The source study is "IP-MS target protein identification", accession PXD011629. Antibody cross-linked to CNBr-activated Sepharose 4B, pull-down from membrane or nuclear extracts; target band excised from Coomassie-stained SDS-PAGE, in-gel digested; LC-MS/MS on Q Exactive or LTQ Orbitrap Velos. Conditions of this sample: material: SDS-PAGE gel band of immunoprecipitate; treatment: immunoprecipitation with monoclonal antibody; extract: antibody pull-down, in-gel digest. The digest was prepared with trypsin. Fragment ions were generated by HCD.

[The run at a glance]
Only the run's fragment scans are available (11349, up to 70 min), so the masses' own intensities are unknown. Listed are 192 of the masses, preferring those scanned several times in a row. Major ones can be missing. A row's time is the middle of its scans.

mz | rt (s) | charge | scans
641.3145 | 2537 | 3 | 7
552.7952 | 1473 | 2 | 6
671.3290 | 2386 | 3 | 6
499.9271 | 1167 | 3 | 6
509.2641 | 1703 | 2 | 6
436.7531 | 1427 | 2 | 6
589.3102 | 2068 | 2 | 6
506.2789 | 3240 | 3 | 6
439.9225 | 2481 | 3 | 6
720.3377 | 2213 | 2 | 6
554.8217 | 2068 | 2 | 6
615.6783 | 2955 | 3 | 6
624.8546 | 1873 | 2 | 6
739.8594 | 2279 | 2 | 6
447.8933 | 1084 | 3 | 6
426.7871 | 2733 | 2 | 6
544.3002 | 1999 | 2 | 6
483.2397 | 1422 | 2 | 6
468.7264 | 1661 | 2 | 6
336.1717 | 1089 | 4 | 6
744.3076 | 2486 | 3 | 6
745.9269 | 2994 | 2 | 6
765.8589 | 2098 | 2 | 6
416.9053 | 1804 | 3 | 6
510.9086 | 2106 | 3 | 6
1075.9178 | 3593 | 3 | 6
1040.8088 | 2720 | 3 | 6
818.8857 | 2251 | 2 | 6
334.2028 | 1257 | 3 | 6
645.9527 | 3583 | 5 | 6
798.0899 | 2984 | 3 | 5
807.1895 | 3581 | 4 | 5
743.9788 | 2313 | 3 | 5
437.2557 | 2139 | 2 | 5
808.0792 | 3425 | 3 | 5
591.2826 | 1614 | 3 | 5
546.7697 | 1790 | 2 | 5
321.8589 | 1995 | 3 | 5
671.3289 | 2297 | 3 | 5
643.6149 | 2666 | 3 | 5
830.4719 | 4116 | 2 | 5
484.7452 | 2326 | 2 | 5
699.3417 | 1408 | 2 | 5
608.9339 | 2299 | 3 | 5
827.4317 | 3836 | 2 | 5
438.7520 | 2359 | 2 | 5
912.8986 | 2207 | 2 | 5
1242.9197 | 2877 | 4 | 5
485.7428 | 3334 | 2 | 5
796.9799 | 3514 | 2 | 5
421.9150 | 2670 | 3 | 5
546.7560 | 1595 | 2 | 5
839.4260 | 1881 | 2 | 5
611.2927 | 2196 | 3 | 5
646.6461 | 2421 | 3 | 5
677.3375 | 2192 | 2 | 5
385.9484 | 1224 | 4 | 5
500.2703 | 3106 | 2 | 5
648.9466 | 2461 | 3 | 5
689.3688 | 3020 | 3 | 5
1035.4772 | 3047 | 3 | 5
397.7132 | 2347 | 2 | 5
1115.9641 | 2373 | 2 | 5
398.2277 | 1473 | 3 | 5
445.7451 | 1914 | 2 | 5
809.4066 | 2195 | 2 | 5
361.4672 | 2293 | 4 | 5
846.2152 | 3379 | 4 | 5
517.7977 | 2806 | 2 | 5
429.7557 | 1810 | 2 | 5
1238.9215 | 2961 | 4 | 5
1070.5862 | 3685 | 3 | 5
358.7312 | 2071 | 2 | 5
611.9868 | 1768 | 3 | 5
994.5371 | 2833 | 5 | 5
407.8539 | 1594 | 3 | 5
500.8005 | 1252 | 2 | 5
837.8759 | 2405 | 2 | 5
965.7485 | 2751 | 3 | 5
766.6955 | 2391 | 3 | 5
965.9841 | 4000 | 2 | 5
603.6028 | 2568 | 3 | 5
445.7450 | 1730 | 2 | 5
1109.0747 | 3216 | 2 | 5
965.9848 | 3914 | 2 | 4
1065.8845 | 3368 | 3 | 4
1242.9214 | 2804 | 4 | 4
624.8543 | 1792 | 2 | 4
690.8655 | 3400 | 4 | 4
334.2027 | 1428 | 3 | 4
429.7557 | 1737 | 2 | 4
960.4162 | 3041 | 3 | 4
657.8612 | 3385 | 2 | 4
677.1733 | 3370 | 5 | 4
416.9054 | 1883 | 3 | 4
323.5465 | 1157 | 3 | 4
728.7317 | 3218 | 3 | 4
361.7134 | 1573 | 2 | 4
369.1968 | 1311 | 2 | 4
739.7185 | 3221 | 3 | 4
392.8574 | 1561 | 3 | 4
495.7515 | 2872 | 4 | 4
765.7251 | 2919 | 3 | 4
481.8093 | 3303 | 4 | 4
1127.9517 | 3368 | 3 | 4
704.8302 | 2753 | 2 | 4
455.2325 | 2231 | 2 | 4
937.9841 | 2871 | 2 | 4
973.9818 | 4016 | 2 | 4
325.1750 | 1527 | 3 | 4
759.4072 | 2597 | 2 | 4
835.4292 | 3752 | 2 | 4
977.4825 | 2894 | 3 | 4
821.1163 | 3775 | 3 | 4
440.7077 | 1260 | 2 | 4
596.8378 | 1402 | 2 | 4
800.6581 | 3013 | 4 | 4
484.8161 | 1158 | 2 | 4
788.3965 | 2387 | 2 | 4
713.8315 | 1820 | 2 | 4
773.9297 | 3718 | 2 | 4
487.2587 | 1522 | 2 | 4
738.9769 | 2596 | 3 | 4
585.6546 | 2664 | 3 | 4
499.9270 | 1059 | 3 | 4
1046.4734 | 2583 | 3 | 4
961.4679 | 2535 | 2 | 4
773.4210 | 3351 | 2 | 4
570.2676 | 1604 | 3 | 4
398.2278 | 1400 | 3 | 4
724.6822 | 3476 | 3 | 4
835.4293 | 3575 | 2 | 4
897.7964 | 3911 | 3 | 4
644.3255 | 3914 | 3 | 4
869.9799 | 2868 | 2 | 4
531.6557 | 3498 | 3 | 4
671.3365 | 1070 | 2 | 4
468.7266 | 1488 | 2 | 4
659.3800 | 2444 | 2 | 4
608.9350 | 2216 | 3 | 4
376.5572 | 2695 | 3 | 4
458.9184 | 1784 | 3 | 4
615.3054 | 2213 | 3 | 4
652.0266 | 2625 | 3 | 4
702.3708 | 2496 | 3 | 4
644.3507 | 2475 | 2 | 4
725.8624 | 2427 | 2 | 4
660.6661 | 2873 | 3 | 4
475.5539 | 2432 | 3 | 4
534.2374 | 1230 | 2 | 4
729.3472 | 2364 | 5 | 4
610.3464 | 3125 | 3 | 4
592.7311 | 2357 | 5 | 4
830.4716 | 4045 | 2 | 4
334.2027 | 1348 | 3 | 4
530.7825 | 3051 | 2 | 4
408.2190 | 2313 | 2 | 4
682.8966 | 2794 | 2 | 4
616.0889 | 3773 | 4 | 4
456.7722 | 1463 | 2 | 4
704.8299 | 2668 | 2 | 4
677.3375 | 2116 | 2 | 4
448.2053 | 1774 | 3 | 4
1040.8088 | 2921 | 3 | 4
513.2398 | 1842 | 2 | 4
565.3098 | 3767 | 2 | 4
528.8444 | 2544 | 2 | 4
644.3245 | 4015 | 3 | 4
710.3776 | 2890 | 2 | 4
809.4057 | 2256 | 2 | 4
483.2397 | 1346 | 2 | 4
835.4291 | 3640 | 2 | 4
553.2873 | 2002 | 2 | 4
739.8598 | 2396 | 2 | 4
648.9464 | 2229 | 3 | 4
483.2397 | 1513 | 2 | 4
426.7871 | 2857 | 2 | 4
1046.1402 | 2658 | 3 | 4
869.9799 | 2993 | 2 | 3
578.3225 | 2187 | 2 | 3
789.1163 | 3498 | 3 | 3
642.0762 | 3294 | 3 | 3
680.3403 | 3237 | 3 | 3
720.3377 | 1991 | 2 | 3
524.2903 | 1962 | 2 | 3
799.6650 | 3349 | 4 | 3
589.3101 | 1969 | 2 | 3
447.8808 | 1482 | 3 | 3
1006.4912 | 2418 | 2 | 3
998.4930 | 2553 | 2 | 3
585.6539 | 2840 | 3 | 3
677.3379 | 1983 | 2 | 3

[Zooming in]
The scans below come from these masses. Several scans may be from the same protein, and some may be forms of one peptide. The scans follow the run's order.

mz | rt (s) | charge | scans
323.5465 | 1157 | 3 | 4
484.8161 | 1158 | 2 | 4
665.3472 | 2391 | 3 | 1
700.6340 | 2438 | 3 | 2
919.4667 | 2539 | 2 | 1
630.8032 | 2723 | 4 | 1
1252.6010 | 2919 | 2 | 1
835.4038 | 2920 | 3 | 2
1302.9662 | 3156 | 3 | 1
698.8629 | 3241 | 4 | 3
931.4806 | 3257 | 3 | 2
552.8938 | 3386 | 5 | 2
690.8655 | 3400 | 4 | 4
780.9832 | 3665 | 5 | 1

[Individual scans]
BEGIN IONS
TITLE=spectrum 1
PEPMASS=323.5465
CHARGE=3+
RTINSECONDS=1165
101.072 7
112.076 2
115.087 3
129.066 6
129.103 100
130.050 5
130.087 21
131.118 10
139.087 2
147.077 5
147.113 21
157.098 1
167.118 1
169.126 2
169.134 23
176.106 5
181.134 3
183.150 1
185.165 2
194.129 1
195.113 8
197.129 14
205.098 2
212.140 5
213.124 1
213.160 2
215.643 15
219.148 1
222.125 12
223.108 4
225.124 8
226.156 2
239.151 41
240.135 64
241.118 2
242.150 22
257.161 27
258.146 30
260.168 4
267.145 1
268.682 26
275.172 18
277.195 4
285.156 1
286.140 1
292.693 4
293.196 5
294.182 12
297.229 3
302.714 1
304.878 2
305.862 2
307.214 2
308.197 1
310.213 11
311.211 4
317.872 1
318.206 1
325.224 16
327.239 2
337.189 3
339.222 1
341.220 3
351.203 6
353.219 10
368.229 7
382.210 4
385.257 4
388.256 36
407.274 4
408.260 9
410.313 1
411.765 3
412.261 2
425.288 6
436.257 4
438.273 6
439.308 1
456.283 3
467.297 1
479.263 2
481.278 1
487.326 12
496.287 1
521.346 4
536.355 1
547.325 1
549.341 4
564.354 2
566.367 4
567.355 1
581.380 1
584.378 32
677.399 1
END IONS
Rank 1: KQKPVLQK, probability 99%
From: 2-oxoglutarate dehydrogenase complex component E1 (OGDH, Q02218, Homo sapiens)
Labelled peaks: 101.072 immonium Q; 129.103 y(1)-H2O; 130.087 y(1)-NH3; 147.113 y(1); 169.134 PV-CO internal; 185.165 VL-CO internal; 197.129 PV internal; 213.160 VL internal; 226.156 KP internal; 239.151 b(2)-H2O; 240.135 b(2)-NH3; 242.150 LQ internal; 257.161 b(2); 258.146 y(2)-NH3; 275.172 y(2); 292.693 y(5)++; 310.213 PVL internal; 317.872 precursor-NH3+++; 325.224 KPV internal; 339.222 b(6)-NH3++; 341.220 VLQ internal; 368.229 b(3)-NH3; 385.257 b(3); 388.256 y(3); 411.765 b(7)++; 412.261 y(7)-NH3++; 438.273 PVLQ internal; 487.326 y(4); 564.354 b(5)-NH3; 567.355 y(5)-NH3; 581.380 b(5); 584.378 y(5)

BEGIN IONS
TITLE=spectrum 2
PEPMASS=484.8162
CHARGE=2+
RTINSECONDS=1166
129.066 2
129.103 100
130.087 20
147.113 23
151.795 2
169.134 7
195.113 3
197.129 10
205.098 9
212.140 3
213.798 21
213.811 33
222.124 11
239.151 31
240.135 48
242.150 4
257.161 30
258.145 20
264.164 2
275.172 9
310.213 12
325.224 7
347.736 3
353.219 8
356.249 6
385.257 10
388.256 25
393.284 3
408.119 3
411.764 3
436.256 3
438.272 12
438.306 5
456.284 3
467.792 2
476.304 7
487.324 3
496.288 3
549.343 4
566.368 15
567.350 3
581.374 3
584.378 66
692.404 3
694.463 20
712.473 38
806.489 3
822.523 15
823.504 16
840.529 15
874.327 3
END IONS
The same neutral mass as scan 1, in a different charge state and at about the same time. Recurring here: that scan's b(3), b(5), b(7)++, y(1), y(2), y(3), y(4) and y(5).
Rank 1: KQKPVLQK, probability 99%
From: 2-oxoglutarate dehydrogenase complex component E1 (OGDH, Q02218, Homo sapiens)
Labelled peaks: 129.103 y(1)-H2O; 130.087 y(1)-NH3; 147.113 y(1); 169.134 PV-CO internal; 197.129 PV internal; 239.151 b(2)-H2O; 240.135 b(2)-NH3; 242.150 LQ internal; 257.161 b(2); 258.145 y(2)-NH3; 275.172 y(2); 310.213 PVL internal; 325.224 KPV internal; 347.736 b(6)++; 385.257 b(3); 388.256 y(3); 411.764 b(7)++; 438.272 PVLQ internal; 438.306 KPVL internal; 476.304 precursor-NH3++; 487.324 y(4); 567.350 y(5)-NH3; 581.374 b(5); 584.378 y(5); 694.463 b(6); 712.473 y(6); 822.523 b(7); 823.504 y(7)-NH3; 840.529 y(7)

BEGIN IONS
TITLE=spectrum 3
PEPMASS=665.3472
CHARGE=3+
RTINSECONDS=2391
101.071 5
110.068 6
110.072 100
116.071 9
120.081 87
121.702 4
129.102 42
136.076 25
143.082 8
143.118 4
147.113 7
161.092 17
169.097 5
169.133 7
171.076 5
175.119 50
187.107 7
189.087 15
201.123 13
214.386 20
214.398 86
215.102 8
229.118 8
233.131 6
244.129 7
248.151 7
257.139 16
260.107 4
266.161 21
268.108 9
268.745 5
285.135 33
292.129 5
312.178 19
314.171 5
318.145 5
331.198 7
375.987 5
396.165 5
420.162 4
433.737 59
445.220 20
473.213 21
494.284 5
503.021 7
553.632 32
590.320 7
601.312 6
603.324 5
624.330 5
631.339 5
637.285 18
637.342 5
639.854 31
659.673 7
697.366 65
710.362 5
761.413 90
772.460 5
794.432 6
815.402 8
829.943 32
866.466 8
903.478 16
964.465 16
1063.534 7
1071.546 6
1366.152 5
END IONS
Rank 1: STFHKDVVVDLVC[Carbamidomethyl]YRR, probability 99%
From: 2-oxoglutarate dehydrogenase complex component E1 (OGDH, Q02218, Homo sapiens)
Labelled peaks: 110.072 immonium H; 120.081 immonium F; 136.076 immonium Y; 161.092 a(2); 171.076 b(2)-H2O; 175.119 y(1); 187.107 DV-CO internal; 189.087 b(2); 201.123 DL-CO internal; 215.102 DV internal; 229.118 DL internal; 244.129 KD internal; 257.139 FH-CO internal; 260.107 VC[Carbamidomethyl] internal; 266.161 HK internal; 285.135 FH internal; 314.171 DVV internal; 318.145 b(3)-H2O; 433.737 y(6)++; 445.220 a(4); 473.213 b(4); 494.284 y(3); 553.632 y(13)+++; 590.320 y(9)++; 601.312 b(5); 631.339 y(10)-NH3++; 637.285 y(4)-NH3; 639.854 y(10)++; 659.673 precursor-NH3+++; 697.366 y(11)++; 761.413 y(12)++; 815.402 b(7); 829.943 y(13)++; 866.466 y(6); 903.478 y(14)++; 964.465 y(7)-NH3; 1063.534 y(8)-NH3

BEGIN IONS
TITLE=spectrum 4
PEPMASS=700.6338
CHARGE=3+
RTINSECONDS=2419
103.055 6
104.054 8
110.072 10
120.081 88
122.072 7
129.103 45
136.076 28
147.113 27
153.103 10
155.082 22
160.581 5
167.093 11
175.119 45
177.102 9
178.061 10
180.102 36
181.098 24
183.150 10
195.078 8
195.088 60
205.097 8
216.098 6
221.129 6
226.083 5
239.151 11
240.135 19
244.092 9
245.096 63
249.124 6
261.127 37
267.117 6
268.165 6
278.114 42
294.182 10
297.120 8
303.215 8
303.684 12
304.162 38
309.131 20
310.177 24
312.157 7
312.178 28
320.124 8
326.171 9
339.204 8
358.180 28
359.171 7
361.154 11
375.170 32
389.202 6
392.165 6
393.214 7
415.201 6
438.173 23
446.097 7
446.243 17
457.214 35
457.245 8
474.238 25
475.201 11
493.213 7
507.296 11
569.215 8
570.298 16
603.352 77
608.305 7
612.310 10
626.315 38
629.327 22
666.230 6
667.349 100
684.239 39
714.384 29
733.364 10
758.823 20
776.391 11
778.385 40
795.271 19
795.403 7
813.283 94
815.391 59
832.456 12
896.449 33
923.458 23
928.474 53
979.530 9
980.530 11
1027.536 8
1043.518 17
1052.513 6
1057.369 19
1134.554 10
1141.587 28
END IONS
Rank 1: GHNEMDEPM[Oxidation]FTQPLM[Oxidation]YK, probability 99%
From: 2-oxoglutarate dehydrogenase complex component E1 (OGDH, Q02218, Homo sapiens) (or a close relative)
Labelled peaks: 104.054 immonium M; 110.072 immonium H; 120.081 immonium F; 129.103 y(1)-H2O; 136.076 immonium Y; 147.113 y(1); 167.093 a(2); 195.088 b(2); 309.131 b(3); 310.177 y(2); 339.204 QPL internal; 358.180 PLM[Oxidation] internal; 392.165 PM[Oxidation]F internal; 393.214 y(3)-CH4SO; 438.173 b(4); 457.214 y(3); 474.238 FTQP internal; 493.213 PM[Oxidation]FT internal; 569.215 b(5); 570.298 y(4); 603.352 y(5)-CH4SO; 666.230 b(6)-H2O; 667.349 y(5); 684.239 b(6); 778.385 y(6)-NH3; 795.271 b(7)-H2O; 795.403 y(6); 813.283 b(7); 832.456 y(7)-CH4SO; 896.449 y(7); 979.530 y(8)-CH4SO; 1043.518 y(8); 1057.369 b(9)

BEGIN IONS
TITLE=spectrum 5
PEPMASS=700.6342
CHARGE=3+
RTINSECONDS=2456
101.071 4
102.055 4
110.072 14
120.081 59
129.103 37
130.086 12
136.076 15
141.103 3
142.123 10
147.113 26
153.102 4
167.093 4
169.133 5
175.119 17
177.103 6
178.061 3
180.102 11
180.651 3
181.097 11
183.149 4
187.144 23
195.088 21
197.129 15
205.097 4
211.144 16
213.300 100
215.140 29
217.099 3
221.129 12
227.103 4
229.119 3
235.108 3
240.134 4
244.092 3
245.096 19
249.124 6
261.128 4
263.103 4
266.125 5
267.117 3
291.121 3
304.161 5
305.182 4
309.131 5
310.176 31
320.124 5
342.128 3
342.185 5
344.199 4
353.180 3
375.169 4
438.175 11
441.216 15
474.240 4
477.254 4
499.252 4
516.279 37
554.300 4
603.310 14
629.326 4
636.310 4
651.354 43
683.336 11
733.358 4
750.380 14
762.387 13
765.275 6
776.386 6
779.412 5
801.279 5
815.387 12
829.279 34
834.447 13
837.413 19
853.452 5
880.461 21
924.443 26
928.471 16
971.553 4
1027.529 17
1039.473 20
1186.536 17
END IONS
The same precursor as scan 4. A modification may sit on another residue here, which would move the fragments between the two sites. The peaks in common include scan 4's b(2), b(3), b(4), y(1) and y(2).
Rank 1: GHNEM[Oxidation]DEPM[Oxidation]FTQPLMYK, probability 99%
From: 2-oxoglutarate dehydrogenase complex component E1 (OGDH, Q02218, Homo sapiens) (or a close relative)
Labelled peaks: 101.071 immonium Q; 102.055 immonium E; 110.072 immonium H; 120.081 immonium F; 129.103 y(1)-H2O; 130.086 y(1)-NH3; 136.076 immonium Y; 147.113 y(1); 167.093 a(2); 195.088 b(2); 291.121 b(3)-H2O; 309.131 b(3); 310.176 y(2); 342.128 DEP internal; 342.185 PLM internal; 438.175 b(4); 441.216 y(3); 554.300 y(4); 636.310 y(10)++; 651.354 y(5); 762.387 y(6)-NH3; 765.275 b(7)-CH4SO; 779.412 y(6); 801.279 a(7); 829.279 b(7); 880.461 y(7); 1027.529 y(8)
Probable second peptide in the scan: LTFDSSFSPNTGK/2 at m/z 700.84, with 215.140 b(2); 305.182 y(3); 516.279 y(5); 603.310 y(6); 750.380 y(7); 837.413 y(8); 924.443 y(9); 1039.473 y(10); 1186.536 y(11)

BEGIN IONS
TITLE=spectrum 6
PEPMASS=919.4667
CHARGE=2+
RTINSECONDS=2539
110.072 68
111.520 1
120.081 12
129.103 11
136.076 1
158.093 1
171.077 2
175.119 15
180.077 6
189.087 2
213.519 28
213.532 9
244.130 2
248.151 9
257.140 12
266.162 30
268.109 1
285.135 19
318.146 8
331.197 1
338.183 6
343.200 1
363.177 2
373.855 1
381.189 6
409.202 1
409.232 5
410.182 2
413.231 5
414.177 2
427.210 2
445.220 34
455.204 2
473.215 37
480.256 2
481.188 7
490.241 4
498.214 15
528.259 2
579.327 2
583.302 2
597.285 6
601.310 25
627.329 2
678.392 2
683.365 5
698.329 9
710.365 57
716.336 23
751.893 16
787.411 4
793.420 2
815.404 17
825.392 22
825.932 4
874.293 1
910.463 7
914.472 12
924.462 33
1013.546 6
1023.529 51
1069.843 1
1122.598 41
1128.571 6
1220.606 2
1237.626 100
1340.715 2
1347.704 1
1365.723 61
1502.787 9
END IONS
Relative to scan 3, this peptide measures about 156.10 Da lighter. The peaks in common include scan 3's b(2), b(4), b(5), b(7) and y(1). Moved by the same mass, divided by the ion's charge: scan 3's y(3) to 338.183 (y(2) here), y(6) to 710.365 (y(5) here), y(12)++ to 683.365 (y(11)++ here), y(13)++ to 751.893 (y(12)++ here).
Rank 1: STFHKDVVVDLVC[Carbamidomethyl]YR, probability 99%
From: 2-oxoglutarate dehydrogenase complex component E1 (OGDH, Q02218, Homo sapiens)
Labelled peaks: 110.072 immonium H; 120.081 immonium F; 136.076 immonium Y; 158.093 y(1)-NH3; 171.077 b(2)-H2O; 175.119 y(1); 189.087 b(2); 244.130 KD internal; 257.140 FH-CO internal; 266.162 HK internal; 285.135 FH internal; 318.146 b(3)-H2O; 338.183 y(2); 343.200 KDV internal; 381.189 HKD internal; 413.231 FHK internal; 445.220 a(4); 455.204 b(4)-H2O; 473.215 b(4); 480.256 HKDV internal; 481.188 y(3)-NH3; 498.214 y(3); 528.259 FHKD internal; 583.302 b(5)-H2O; 597.285 y(4); 601.310 b(5); 683.365 y(11)++; 698.329 b(6)-H2O; 710.365 y(5); 716.336 b(6); 751.893 y(12)++; 787.411 a(7); 815.404 b(7); 825.392 y(6); 910.463 precursor-H2O++; 914.472 b(8); 924.462 y(7); 1013.546 b(9); 1023.529 y(8); 1122.598 y(9); 1128.571 b(10); 1220.606 y(10)-NH3; 1237.626 y(10); 1340.715 b(12); 1347.704 y(11)-H2O; 1365.723 y(11); 1502.787 y(12)

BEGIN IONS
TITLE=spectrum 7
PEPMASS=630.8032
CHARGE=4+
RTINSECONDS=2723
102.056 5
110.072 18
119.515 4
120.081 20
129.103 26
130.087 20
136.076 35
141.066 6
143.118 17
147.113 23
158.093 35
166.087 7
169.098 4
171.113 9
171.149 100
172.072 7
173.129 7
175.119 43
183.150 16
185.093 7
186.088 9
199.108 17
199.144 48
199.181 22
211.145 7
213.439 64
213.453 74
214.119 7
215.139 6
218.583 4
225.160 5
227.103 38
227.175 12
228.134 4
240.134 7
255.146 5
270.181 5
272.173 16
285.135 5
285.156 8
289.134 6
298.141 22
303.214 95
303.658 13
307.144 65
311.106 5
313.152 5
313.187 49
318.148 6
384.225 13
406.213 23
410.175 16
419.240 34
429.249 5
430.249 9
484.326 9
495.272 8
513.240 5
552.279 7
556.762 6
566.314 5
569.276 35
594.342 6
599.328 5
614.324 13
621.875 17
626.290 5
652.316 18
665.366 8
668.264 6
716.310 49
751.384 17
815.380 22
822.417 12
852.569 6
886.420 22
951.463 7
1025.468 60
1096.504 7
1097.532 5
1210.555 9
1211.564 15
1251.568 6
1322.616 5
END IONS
Rank 1: VVNAPIFHVNSDDPEAVM[Oxidation]YVC[Carbamidomethyl]K, probability 99%
From: 2-oxoglutarate dehydrogenase complex component E1 (OGDH, Q02218, Homo sapiens)
Labelled peaks: 102.056 immonium E; 110.072 immonium H; 120.081 immonium F; 129.103 y(1)-H2O; 130.087 y(1)-NH3; 136.076 immonium Y; 147.113 y(1); 171.149 a(2); 199.144 b(2); 285.156 VNA internal; 289.134 y(2)-H2O; 298.141 PEA internal; 307.144 y(2); 313.187 b(3); 318.148 AVM[Oxidation] internal; 384.225 b(4); 406.213 y(3); 410.175 VM[Oxidation]Y internal; 429.249 APIF internal; 495.272 PIFH internal; 556.762 y(9)++; 569.276 y(4); 594.342 PIFHV internal; 652.316 y(5)-CH4SO; 716.310 y(5); 751.384 y(6)-CH4SO; 815.380 y(6); 822.417 y(7)-CH4SO; 886.420 y(7); 951.463 y(8)-CH4SO

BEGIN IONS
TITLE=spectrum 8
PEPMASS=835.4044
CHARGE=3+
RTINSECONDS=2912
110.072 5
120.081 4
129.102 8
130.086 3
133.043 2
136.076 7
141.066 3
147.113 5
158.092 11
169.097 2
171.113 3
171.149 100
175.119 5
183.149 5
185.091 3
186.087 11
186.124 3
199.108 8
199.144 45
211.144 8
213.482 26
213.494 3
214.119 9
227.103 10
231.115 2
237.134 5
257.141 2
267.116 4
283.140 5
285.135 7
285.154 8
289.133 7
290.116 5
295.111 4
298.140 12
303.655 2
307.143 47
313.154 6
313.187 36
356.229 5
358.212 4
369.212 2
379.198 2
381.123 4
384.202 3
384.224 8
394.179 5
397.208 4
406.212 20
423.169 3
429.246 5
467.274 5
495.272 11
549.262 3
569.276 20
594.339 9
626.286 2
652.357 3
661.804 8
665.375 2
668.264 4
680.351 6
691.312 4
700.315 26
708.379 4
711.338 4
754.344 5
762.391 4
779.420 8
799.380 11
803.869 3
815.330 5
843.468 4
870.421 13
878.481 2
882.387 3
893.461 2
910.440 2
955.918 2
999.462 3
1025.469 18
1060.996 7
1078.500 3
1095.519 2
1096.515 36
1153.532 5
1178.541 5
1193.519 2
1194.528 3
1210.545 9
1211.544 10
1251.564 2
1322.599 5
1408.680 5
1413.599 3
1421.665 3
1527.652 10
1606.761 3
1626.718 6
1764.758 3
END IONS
Compared with scan 7, the neutral mass is about 15.99 Da lighter. Recurring here: that scan's b(2), b(3), b(4), y(1), y(2), y(3) and y(4). Moved by the same mass: that scan's y(5) to 700.315, y(6) to 799.380, y(7) to 870.421.
Rank 1: VVNAPIFHVNSDDPEAVMYVC[Carbamidomethyl]K, probability 99%
From: 2-oxoglutarate dehydrogenase complex component E1 (OGDH, Q02218, Homo sapiens)
Labelled peaks: 110.072 immonium H; 120.081 immonium F; 129.102 y(1)-H2O; 130.086 y(1)-NH3; 133.043 immonium C(cam); 136.076 immonium Y; 147.113 y(1); 158.092 NA-CO internal; 169.097 AP internal; 171.113 AV internal; 171.149 a(2); 183.149 PI-CO internal; 186.087 NA internal; 186.124 VN-CO internal; 199.108 PE-CO internal; 199.144 b(2); 211.144 PI internal; 214.119 VN internal; 227.103 PE internal; 231.115 VM internal; 237.134 HV internal; 257.141 FH-CO internal; 267.116 MY-CO internal; 283.140 NAP internal; 285.135 FH internal; 285.154 VNA internal; 289.133 y(2)-H2O; 290.116 y(2)-NH3; 295.111 MY internal; 298.140 PEA internal; 307.143 y(2); 313.187 b(3); 356.229 a(4); 358.212 PIF internal; 384.202 FHV internal; 384.224 b(4); 394.179 VMY internal; 397.208 PEAV internal; 406.212 y(3); 423.169 YVC[Carbamidomethyl] internal; 429.246 APIF internal; 495.272 PIFH internal; 569.276 y(4); 594.339 PIFHV internal; 691.312 PEAVMY internal; 700.315 y(5); 708.379 PIFHVN internal; 799.380 y(6); 870.421 y(7); 878.481 b(8); 882.387 y(15)++; 955.918 y(16)++; 999.462 y(8); 1060.996 y(18)++; 1078.500 y(9)-H2O; 1096.515 y(9); 1153.532 y(20)++; 1211.544 y(10); 1408.680 b(13); 1413.599 y(12); 1527.652 y(13); 1626.718 y(14)

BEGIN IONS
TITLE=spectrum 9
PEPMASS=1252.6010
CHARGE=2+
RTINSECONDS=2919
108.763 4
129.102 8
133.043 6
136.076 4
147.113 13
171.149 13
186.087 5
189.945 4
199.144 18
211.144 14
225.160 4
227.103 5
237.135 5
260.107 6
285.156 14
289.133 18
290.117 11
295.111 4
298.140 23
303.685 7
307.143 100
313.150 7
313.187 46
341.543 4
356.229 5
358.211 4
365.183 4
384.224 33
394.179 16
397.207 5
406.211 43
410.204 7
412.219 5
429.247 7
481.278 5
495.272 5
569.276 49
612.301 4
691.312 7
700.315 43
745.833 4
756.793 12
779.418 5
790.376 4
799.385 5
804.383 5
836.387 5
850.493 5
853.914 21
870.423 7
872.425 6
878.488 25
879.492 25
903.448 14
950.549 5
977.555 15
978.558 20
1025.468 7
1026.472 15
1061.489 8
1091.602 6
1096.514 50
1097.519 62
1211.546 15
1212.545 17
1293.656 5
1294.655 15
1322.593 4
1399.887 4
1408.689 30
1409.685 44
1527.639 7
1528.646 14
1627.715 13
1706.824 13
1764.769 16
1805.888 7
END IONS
The same neutral mass as scan 8, at another charge and at about the same time. Recurring here: scan 8's y(3), y(4), y(5), y(6), y(7), y(9), y(10) and y(13).
Rank 1: VVNAPIFHVNSDDPEAVMYVC[Carbamidomethyl]K, probability 99%
From: 2-oxoglutarate dehydrogenase complex component E1 (OGDH, Q02218, Homo sapiens)
Labelled peaks: 129.102 y(1)-H2O; 133.043 immonium C(cam); 136.076 immonium Y; 147.113 y(1); 171.149 a(2); 186.087 NA internal; 199.144 b(2); 211.144 PI internal; 227.103 PE internal; 237.135 HV internal; 260.107 VC[Carbamidomethyl] internal; 285.156 VNA internal; 289.133 y(2)-H2O; 290.117 y(2)-NH3; 295.111 MY internal; 298.140 PEA internal; 307.143 y(2); 313.187 b(3); 356.229 a(4); 358.211 PIF internal; 384.224 b(4); 394.179 VMY internal; 397.207 PEAV internal; 406.211 y(3); 429.247 APIF internal; 481.278 b(5); 495.272 PIFH internal; 569.276 y(4); 691.312 PEAVMY internal; 700.315 y(5); 799.385 y(6); 850.493 a(8); 870.423 y(7); 878.488 b(8); 879.492 b(8) iso1; 977.555 b(9); 1091.602 b(10); 1096.514 y(9); 1097.519 y(9) iso1; 1211.546 y(10); 1212.545 y(10) iso1; 1293.656 b(12); 1408.689 b(13); 1409.685 b(13) iso1; 1527.639 y(13)

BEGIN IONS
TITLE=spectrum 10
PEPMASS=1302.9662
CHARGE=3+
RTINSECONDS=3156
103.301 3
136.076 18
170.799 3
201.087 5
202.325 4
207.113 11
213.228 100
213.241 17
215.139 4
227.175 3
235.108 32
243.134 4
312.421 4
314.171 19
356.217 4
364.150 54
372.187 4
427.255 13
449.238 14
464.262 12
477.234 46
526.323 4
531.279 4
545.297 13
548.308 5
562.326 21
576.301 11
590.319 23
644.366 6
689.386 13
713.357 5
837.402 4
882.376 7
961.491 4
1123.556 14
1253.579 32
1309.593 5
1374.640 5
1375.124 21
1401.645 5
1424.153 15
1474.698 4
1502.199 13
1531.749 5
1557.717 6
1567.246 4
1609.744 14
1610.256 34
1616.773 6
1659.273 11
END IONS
Rank 1: YAELLVSQGVVNQPEYEEEISKYDKIC[Carbamidomethyl]EEAFAR, probability 90%
From: 2-oxoglutarate dehydrogenase complex component E1 (OGDH, Q02218, Homo sapiens)
Labelled peaks: 136.076 immonium Y; 201.087 AE internal; 207.113 a(2); 215.139 EL-CO internal; 227.175 LL internal; 235.108 b(2); 243.134 EL internal; 314.171 AEL internal; 356.217 ELL internal; 364.150 b(3); 372.187 VSQG internal; 427.255 AELL internal; 449.238 a(4); 464.262 y(4); 477.234 b(4); 562.326 a(5); 590.319 b(5); 689.386 b(6); 882.376 y(7); 961.491 b(9); 1123.556 y(9); 1253.579 y(20)++; 1374.640 y(22)++; 1401.645 y(11); 1424.153 y(23)++; 1502.199 y(25)++; 1557.717 y(26)-NH3++; 1609.744 y(27)++; 1610.256 y(27)++ iso1; 1616.773 y(13); 1659.273 y(28)++

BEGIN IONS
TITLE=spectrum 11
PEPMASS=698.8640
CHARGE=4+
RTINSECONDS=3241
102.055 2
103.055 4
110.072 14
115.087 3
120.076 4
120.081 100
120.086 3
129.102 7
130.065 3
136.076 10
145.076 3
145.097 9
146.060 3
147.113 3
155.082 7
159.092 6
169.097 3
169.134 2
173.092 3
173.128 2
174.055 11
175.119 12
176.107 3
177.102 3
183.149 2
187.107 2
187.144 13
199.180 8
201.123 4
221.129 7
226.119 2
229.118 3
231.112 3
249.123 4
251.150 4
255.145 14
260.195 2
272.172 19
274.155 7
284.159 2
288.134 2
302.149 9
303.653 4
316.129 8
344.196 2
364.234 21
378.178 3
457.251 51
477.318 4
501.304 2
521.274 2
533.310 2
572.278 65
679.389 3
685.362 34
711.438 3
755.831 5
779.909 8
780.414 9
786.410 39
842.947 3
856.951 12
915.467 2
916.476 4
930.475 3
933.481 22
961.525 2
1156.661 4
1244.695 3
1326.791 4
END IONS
Rank 1: ILHIKHWLDSPW[Dioxidation]PGFFTLDGQPR, probability 80%; alternatively ILHIKHW[Dioxidation]LDSPWPGFFTLDGQPR, probability 5%
From: 2-oxoglutarate dehydrogenase complex component E1 (OGDH, Q02218, Homo sapiens)
Labelled peaks under the best match: 110.072 immonium H; 120.081 immonium F; 155.082 PG internal; 159.092 immonium W; 175.119 y(1); 199.180 a(2); 201.123 LD-CO internal; 221.129 FT-CO internal; 226.119 QP internal; 229.118 LD internal; 231.112 FT-H2O internal; 249.123 FT internal; 251.150 LH internal; 255.145 y(2)-NH3; 272.172 y(2); 288.134 PW[Dioxidation]-CO internal; 302.149 PGF internal; 316.129 PW[Dioxidation] internal; 364.234 b(3); 457.251 y(4); 477.318 b(4); 572.278 y(5); 685.362 y(6); 779.909 b(12)++; 780.414 b(12)++ iso1; 786.410 y(7); 856.951 b(14)++; 915.467 y(8)-H2O; 930.475 b(15)++; 933.481 y(8); 1156.661 b(9)

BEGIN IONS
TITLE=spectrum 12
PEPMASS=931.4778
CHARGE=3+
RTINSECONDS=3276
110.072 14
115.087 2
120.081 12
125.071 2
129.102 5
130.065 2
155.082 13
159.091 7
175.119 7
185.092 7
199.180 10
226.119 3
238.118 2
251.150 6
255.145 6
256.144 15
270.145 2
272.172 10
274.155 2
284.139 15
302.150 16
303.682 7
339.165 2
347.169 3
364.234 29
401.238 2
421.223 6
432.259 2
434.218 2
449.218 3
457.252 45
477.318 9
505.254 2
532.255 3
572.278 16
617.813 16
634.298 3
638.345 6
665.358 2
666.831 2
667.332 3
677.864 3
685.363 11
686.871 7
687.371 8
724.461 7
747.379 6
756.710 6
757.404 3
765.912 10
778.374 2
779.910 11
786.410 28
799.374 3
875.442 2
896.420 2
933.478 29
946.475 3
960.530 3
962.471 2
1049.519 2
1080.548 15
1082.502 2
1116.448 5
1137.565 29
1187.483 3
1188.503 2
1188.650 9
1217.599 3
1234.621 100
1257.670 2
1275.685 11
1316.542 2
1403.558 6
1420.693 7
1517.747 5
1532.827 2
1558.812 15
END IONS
Rank 1: ILHIKHW[Dioxidation]LDSPWPGFFTLDGQPR, probability 90%
From: 2-oxoglutarate dehydrogenase complex component E1 (OGDH, Q02218, Homo sapiens)
Labelled peaks: 110.072 immonium H; 120.081 immonium F; 155.082 PG internal; 159.091 immonium W; 175.119 y(1); 185.092 SP internal; 199.180 a(2); 226.119 QP internal; 251.150 LH internal; 255.145 y(2)-NH3; 256.144 PW-CO internal; 272.172 y(2); 284.139 PW internal; 302.150 PGF internal; 364.234 b(3); 449.218 PGFF internal; 457.252 y(4); 477.318 b(4); 572.278 y(5); 617.813 y(11)++; 638.345 b(10)++; 677.864 b(11)-H2O++; 685.363 y(6); 686.871 b(11)++; 687.371 b(11)++ iso1; 724.461 b(6)-H2O; 779.910 b(12)++; 786.410 y(7); 933.478 y(8); 1080.548 y(9); 1137.565 y(10); 1188.650 b(9); 1217.599 y(11)-NH3; 1234.621 y(11); 1257.670 b(10)-H2O; 1275.685 b(10); 1420.693 y(12); 1517.747 y(13); 1558.812 b(12)

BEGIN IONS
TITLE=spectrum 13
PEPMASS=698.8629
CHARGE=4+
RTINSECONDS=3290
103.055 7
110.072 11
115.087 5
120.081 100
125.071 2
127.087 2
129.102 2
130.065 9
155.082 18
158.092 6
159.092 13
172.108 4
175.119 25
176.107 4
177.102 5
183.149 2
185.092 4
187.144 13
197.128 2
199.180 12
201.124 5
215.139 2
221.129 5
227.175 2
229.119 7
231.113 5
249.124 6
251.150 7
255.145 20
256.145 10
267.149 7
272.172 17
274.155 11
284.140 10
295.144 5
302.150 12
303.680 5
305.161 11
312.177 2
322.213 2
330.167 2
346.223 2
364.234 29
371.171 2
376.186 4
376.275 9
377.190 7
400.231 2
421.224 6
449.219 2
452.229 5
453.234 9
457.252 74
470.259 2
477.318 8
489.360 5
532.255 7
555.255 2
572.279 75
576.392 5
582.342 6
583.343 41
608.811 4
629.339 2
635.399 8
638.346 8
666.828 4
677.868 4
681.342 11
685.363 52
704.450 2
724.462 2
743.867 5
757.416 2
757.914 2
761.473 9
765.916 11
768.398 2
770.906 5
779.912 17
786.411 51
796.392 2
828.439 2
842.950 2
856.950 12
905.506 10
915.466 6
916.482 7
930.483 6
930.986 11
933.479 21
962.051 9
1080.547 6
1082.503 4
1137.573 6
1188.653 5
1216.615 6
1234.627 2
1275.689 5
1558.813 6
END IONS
The same neutral mass as scan 12, at another charge and at about the same time. Recurring here: that scan's y(4), y(5), y(6), y(7), y(8), y(9), y(10) and y(11).
Rank 1: ILHIKHW[Dioxidation]LDSPWPGFFTLDGQPR, probability 85%
From: 2-oxoglutarate dehydrogenase complex component E1 (OGDH, Q02218, Homo sapiens)
Labelled peaks: 110.072 immonium H; 120.081 immonium F; 127.087 PG-CO internal; 155.082 PG internal; 158.092 y(1)-NH3; 159.092 immonium W; 175.119 y(1); 185.092 SP internal; 187.144 TL-CO internal; 197.128 TL-H2O internal; 199.180 a(2); 201.124 LD-CO internal; 215.139 TL internal; 221.129 FT-CO internal; 227.175 b(2); 229.119 LD internal; 231.113 FT-H2O internal; 249.124 FT internal; 251.150 LH internal; 255.145 y(2)-NH3; 256.145 PW-CO internal; 267.149 FF-CO internal; 272.172 y(2); 284.140 PW internal; 295.144 FF internal; 302.150 PGF internal; 330.167 TLD internal; 346.223 b(3)-H2O; 364.234 b(3); 371.171 SPW internal; 400.231 y(3); 449.219 PGFF internal; 457.252 y(4); 477.318 b(4); 555.255 y(5)-NH3; 572.279 y(5); 608.811 y(11)-H2O++; 629.339 b(10)-H2O++; 638.346 b(10)++; 677.868 b(11)-H2O++; 685.363 y(6); 724.462 b(6)-H2O; 768.398 y(7)-H2O; 770.906 b(12)-H2O++; 779.912 b(12)++; 786.411 y(7); 828.439 b(13)++; 856.950 b(14)++; 915.466 y(8)-H2O; 930.483 b(15)++; 930.986 b(15)++ iso1; 933.479 y(8); 1080.547 y(9); 1137.573 y(10); 1188.653 b(9); 1216.615 y(11)-H2O; 1234.627 y(11); 1275.689 b(10); 1558.813 b(12)

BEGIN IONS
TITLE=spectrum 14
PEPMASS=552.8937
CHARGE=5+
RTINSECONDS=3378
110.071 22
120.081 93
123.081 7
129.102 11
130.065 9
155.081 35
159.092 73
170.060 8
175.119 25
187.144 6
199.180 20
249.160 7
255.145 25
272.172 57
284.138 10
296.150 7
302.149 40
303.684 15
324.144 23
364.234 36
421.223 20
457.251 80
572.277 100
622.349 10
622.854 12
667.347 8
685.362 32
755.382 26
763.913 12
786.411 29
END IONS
Compared with scan 12, this peptide measures about 31.98 Da lighter. Recurring here: that scan's b(3), y(1), y(2), y(4), y(5), y(6) and y(7). Moved by the same mass, divided by the ion's charge: that scan's b(10)++ to 622.349, b(12)++ to 763.913.
Rank 1: ILHIKHWLDSPWPGFFTLDGQPR, probability 90%
From: 2-oxoglutarate dehydrogenase complex component E1 (OGDH, Q02218, Homo sapiens)
Labelled peaks: 110.071 immonium H; 120.081 immonium F; 155.081 PG internal; 159.092 immonium W; 175.119 y(1); 199.180 a(2); 255.145 y(2)-NH3; 272.172 y(2); 284.138 PW internal; 296.150 HW-CO internal; 302.149 PGF internal; 324.144 HW internal; 364.234 b(3); 457.251 y(4); 572.277 y(5); 622.349 b(10)++; 622.854 b(10)++ iso1; 667.347 y(6)-H2O; 685.362 y(6); 763.913 b(12)++; 786.411 y(7)

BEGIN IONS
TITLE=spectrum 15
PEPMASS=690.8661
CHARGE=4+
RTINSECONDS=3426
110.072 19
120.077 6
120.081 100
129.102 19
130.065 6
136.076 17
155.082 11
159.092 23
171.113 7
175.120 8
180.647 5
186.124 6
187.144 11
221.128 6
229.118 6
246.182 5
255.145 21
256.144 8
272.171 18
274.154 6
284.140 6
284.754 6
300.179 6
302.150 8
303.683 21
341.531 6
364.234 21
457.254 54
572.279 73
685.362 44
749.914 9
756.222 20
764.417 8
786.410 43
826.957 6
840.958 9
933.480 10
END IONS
The same neutral mass as scan 14, in a different charge state. Shared peaks include scan 14's b(3), y(1), y(2), y(4), y(5), y(6) and y(7).
Rank 1: ILHIKHWLDSPWPGFFTLDGQPR, probability 90%
From: 2-oxoglutarate dehydrogenase complex component E1 (OGDH, Q02218, Homo sapiens)
Labelled peaks: 110.072 immonium H; 120.081 immonium F; 155.082 PG internal; 159.092 immonium W; 175.120 y(1); 229.118 LD internal; 255.145 y(2)-NH3; 256.144 PW-CO internal; 272.171 y(2); 284.140 PW internal; 302.150 PGF internal; 364.234 b(3); 457.254 y(4); 572.279 y(5); 685.362 y(6); 786.410 y(7); 840.958 b(14)++; 933.480 y(8)

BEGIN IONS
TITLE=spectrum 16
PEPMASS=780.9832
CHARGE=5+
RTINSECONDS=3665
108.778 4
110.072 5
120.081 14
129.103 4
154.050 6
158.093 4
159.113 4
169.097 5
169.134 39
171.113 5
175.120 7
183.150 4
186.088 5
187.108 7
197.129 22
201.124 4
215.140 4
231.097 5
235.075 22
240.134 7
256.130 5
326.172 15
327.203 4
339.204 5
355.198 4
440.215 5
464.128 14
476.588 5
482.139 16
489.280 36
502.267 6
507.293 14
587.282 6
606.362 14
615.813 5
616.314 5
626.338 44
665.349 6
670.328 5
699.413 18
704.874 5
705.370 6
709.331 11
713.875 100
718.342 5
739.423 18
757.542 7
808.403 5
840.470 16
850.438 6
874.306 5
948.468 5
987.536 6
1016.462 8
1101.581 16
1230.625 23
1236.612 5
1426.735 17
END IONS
Rank 1: SM[Oxidation]SC[Carbamidomethyl]PSTGLTEDILTHIGNVASSVPVENFTIHGGLSR with an M+1 precursor, probability 75%; alternatively SM[Oxidation]SC[Carbamidomethyl]PSTGLTEDILTHIGN[Deamidated]VASSVPVENFTIHGGLSR, probability 15%
From: 2-oxoglutarate dehydrogenase complex component E1 (OGDH, Q02218, Homo sapiens)
Labelled peaks under the best match: 110.072 immonium H; 120.081 immonium F; 158.093 y(1)-NH3; 159.113 SV-CO internal; 169.097 SV-H2O internal; 169.134 VP-CO internal; 171.113 GL internal; 175.120 y(1); 187.108 SV internal; 197.129 VP internal; 201.124 LS internal; 215.140 LT internal; 231.097 TE internal; 235.075 b(2); 326.172 PVE internal; 440.215 PVEN internal; 464.128 b(4)-H2O; 482.139 b(4); 489.280 y(5); 587.282 PVENF internal; 615.813 y(11)++; 616.314 y(11)++ iso1; 626.338 y(6); 665.349 y(12)++; 704.874 y(13)-H2O++; 705.370 y(13)-NH3++; 713.875 y(13)++; 739.423 y(7); 840.470 y(8); 850.438 y(16)++; 987.536 y(9); 1101.581 y(10); 1230.625 y(11); 1426.735 y(13)

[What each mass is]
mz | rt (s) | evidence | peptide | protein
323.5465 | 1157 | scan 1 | KQKPVLQK | OGDH
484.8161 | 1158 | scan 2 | KQKPVLQK | OGDH
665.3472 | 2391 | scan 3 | STFHKDVVVDLVC[Carbamidomethyl]YRR | OGDH
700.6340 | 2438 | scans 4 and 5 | GHNEMDEPM[Oxidation]FTQPLM[Oxidation]YK | OGDH (or a close relative)
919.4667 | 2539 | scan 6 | STFHKDVVVDLVC[Carbamidomethyl]YR | OGDH
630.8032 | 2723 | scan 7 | VVNAPIFHVNSDDPEAVM[Oxidation]YVC[Carbamidomethyl]K | OGDH
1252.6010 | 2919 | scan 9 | VVNAPIFHVNSDDPEAVMYVC[Carbamidomethyl]K | OGDH
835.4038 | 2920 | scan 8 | VVNAPIFHVNSDDPEAVMYVC[Carbamidomethyl]K | OGDH
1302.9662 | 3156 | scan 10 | YAELLVSQGVVNQPEYEEEISKYDKIC[Carbamidomethyl]EEAFAR | OGDH
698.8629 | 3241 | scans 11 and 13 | ILHIKHW[Dioxidation]LDSPWPGFFTLDGQPR | OGDH
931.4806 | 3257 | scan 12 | ILHIKHW[Dioxidation]LDSPWPGFFTLDGQPR | OGDH
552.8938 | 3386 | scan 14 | ILHIKHWLDSPWPGFFTLDGQPR | OGDH
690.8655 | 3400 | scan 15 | ILHIKHWLDSPWPGFFTLDGQPR | OGDH
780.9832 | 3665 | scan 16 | SM[Oxidation]SC[Carbamidomethyl]PSTGLTEDILTHIGNVASSVPVENFTIHGGLSR with an M+1 precursor (uncertain) | OGDH

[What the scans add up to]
- Scans 1, 2, 3, 4, 5, 6, 7, 8, 9, 10, 11, 12, 13, 14, 15 and 16: 8 peptides of 2-oxoglutarate dehydrogenase complex component E1 (OGDH, Q02218, Homo sapiens). These scans cover residues 467-488, 495-510, 512-528, 532-572 and 578-637 of its 1023 residues. 1 of the peptides could also come from a close relative.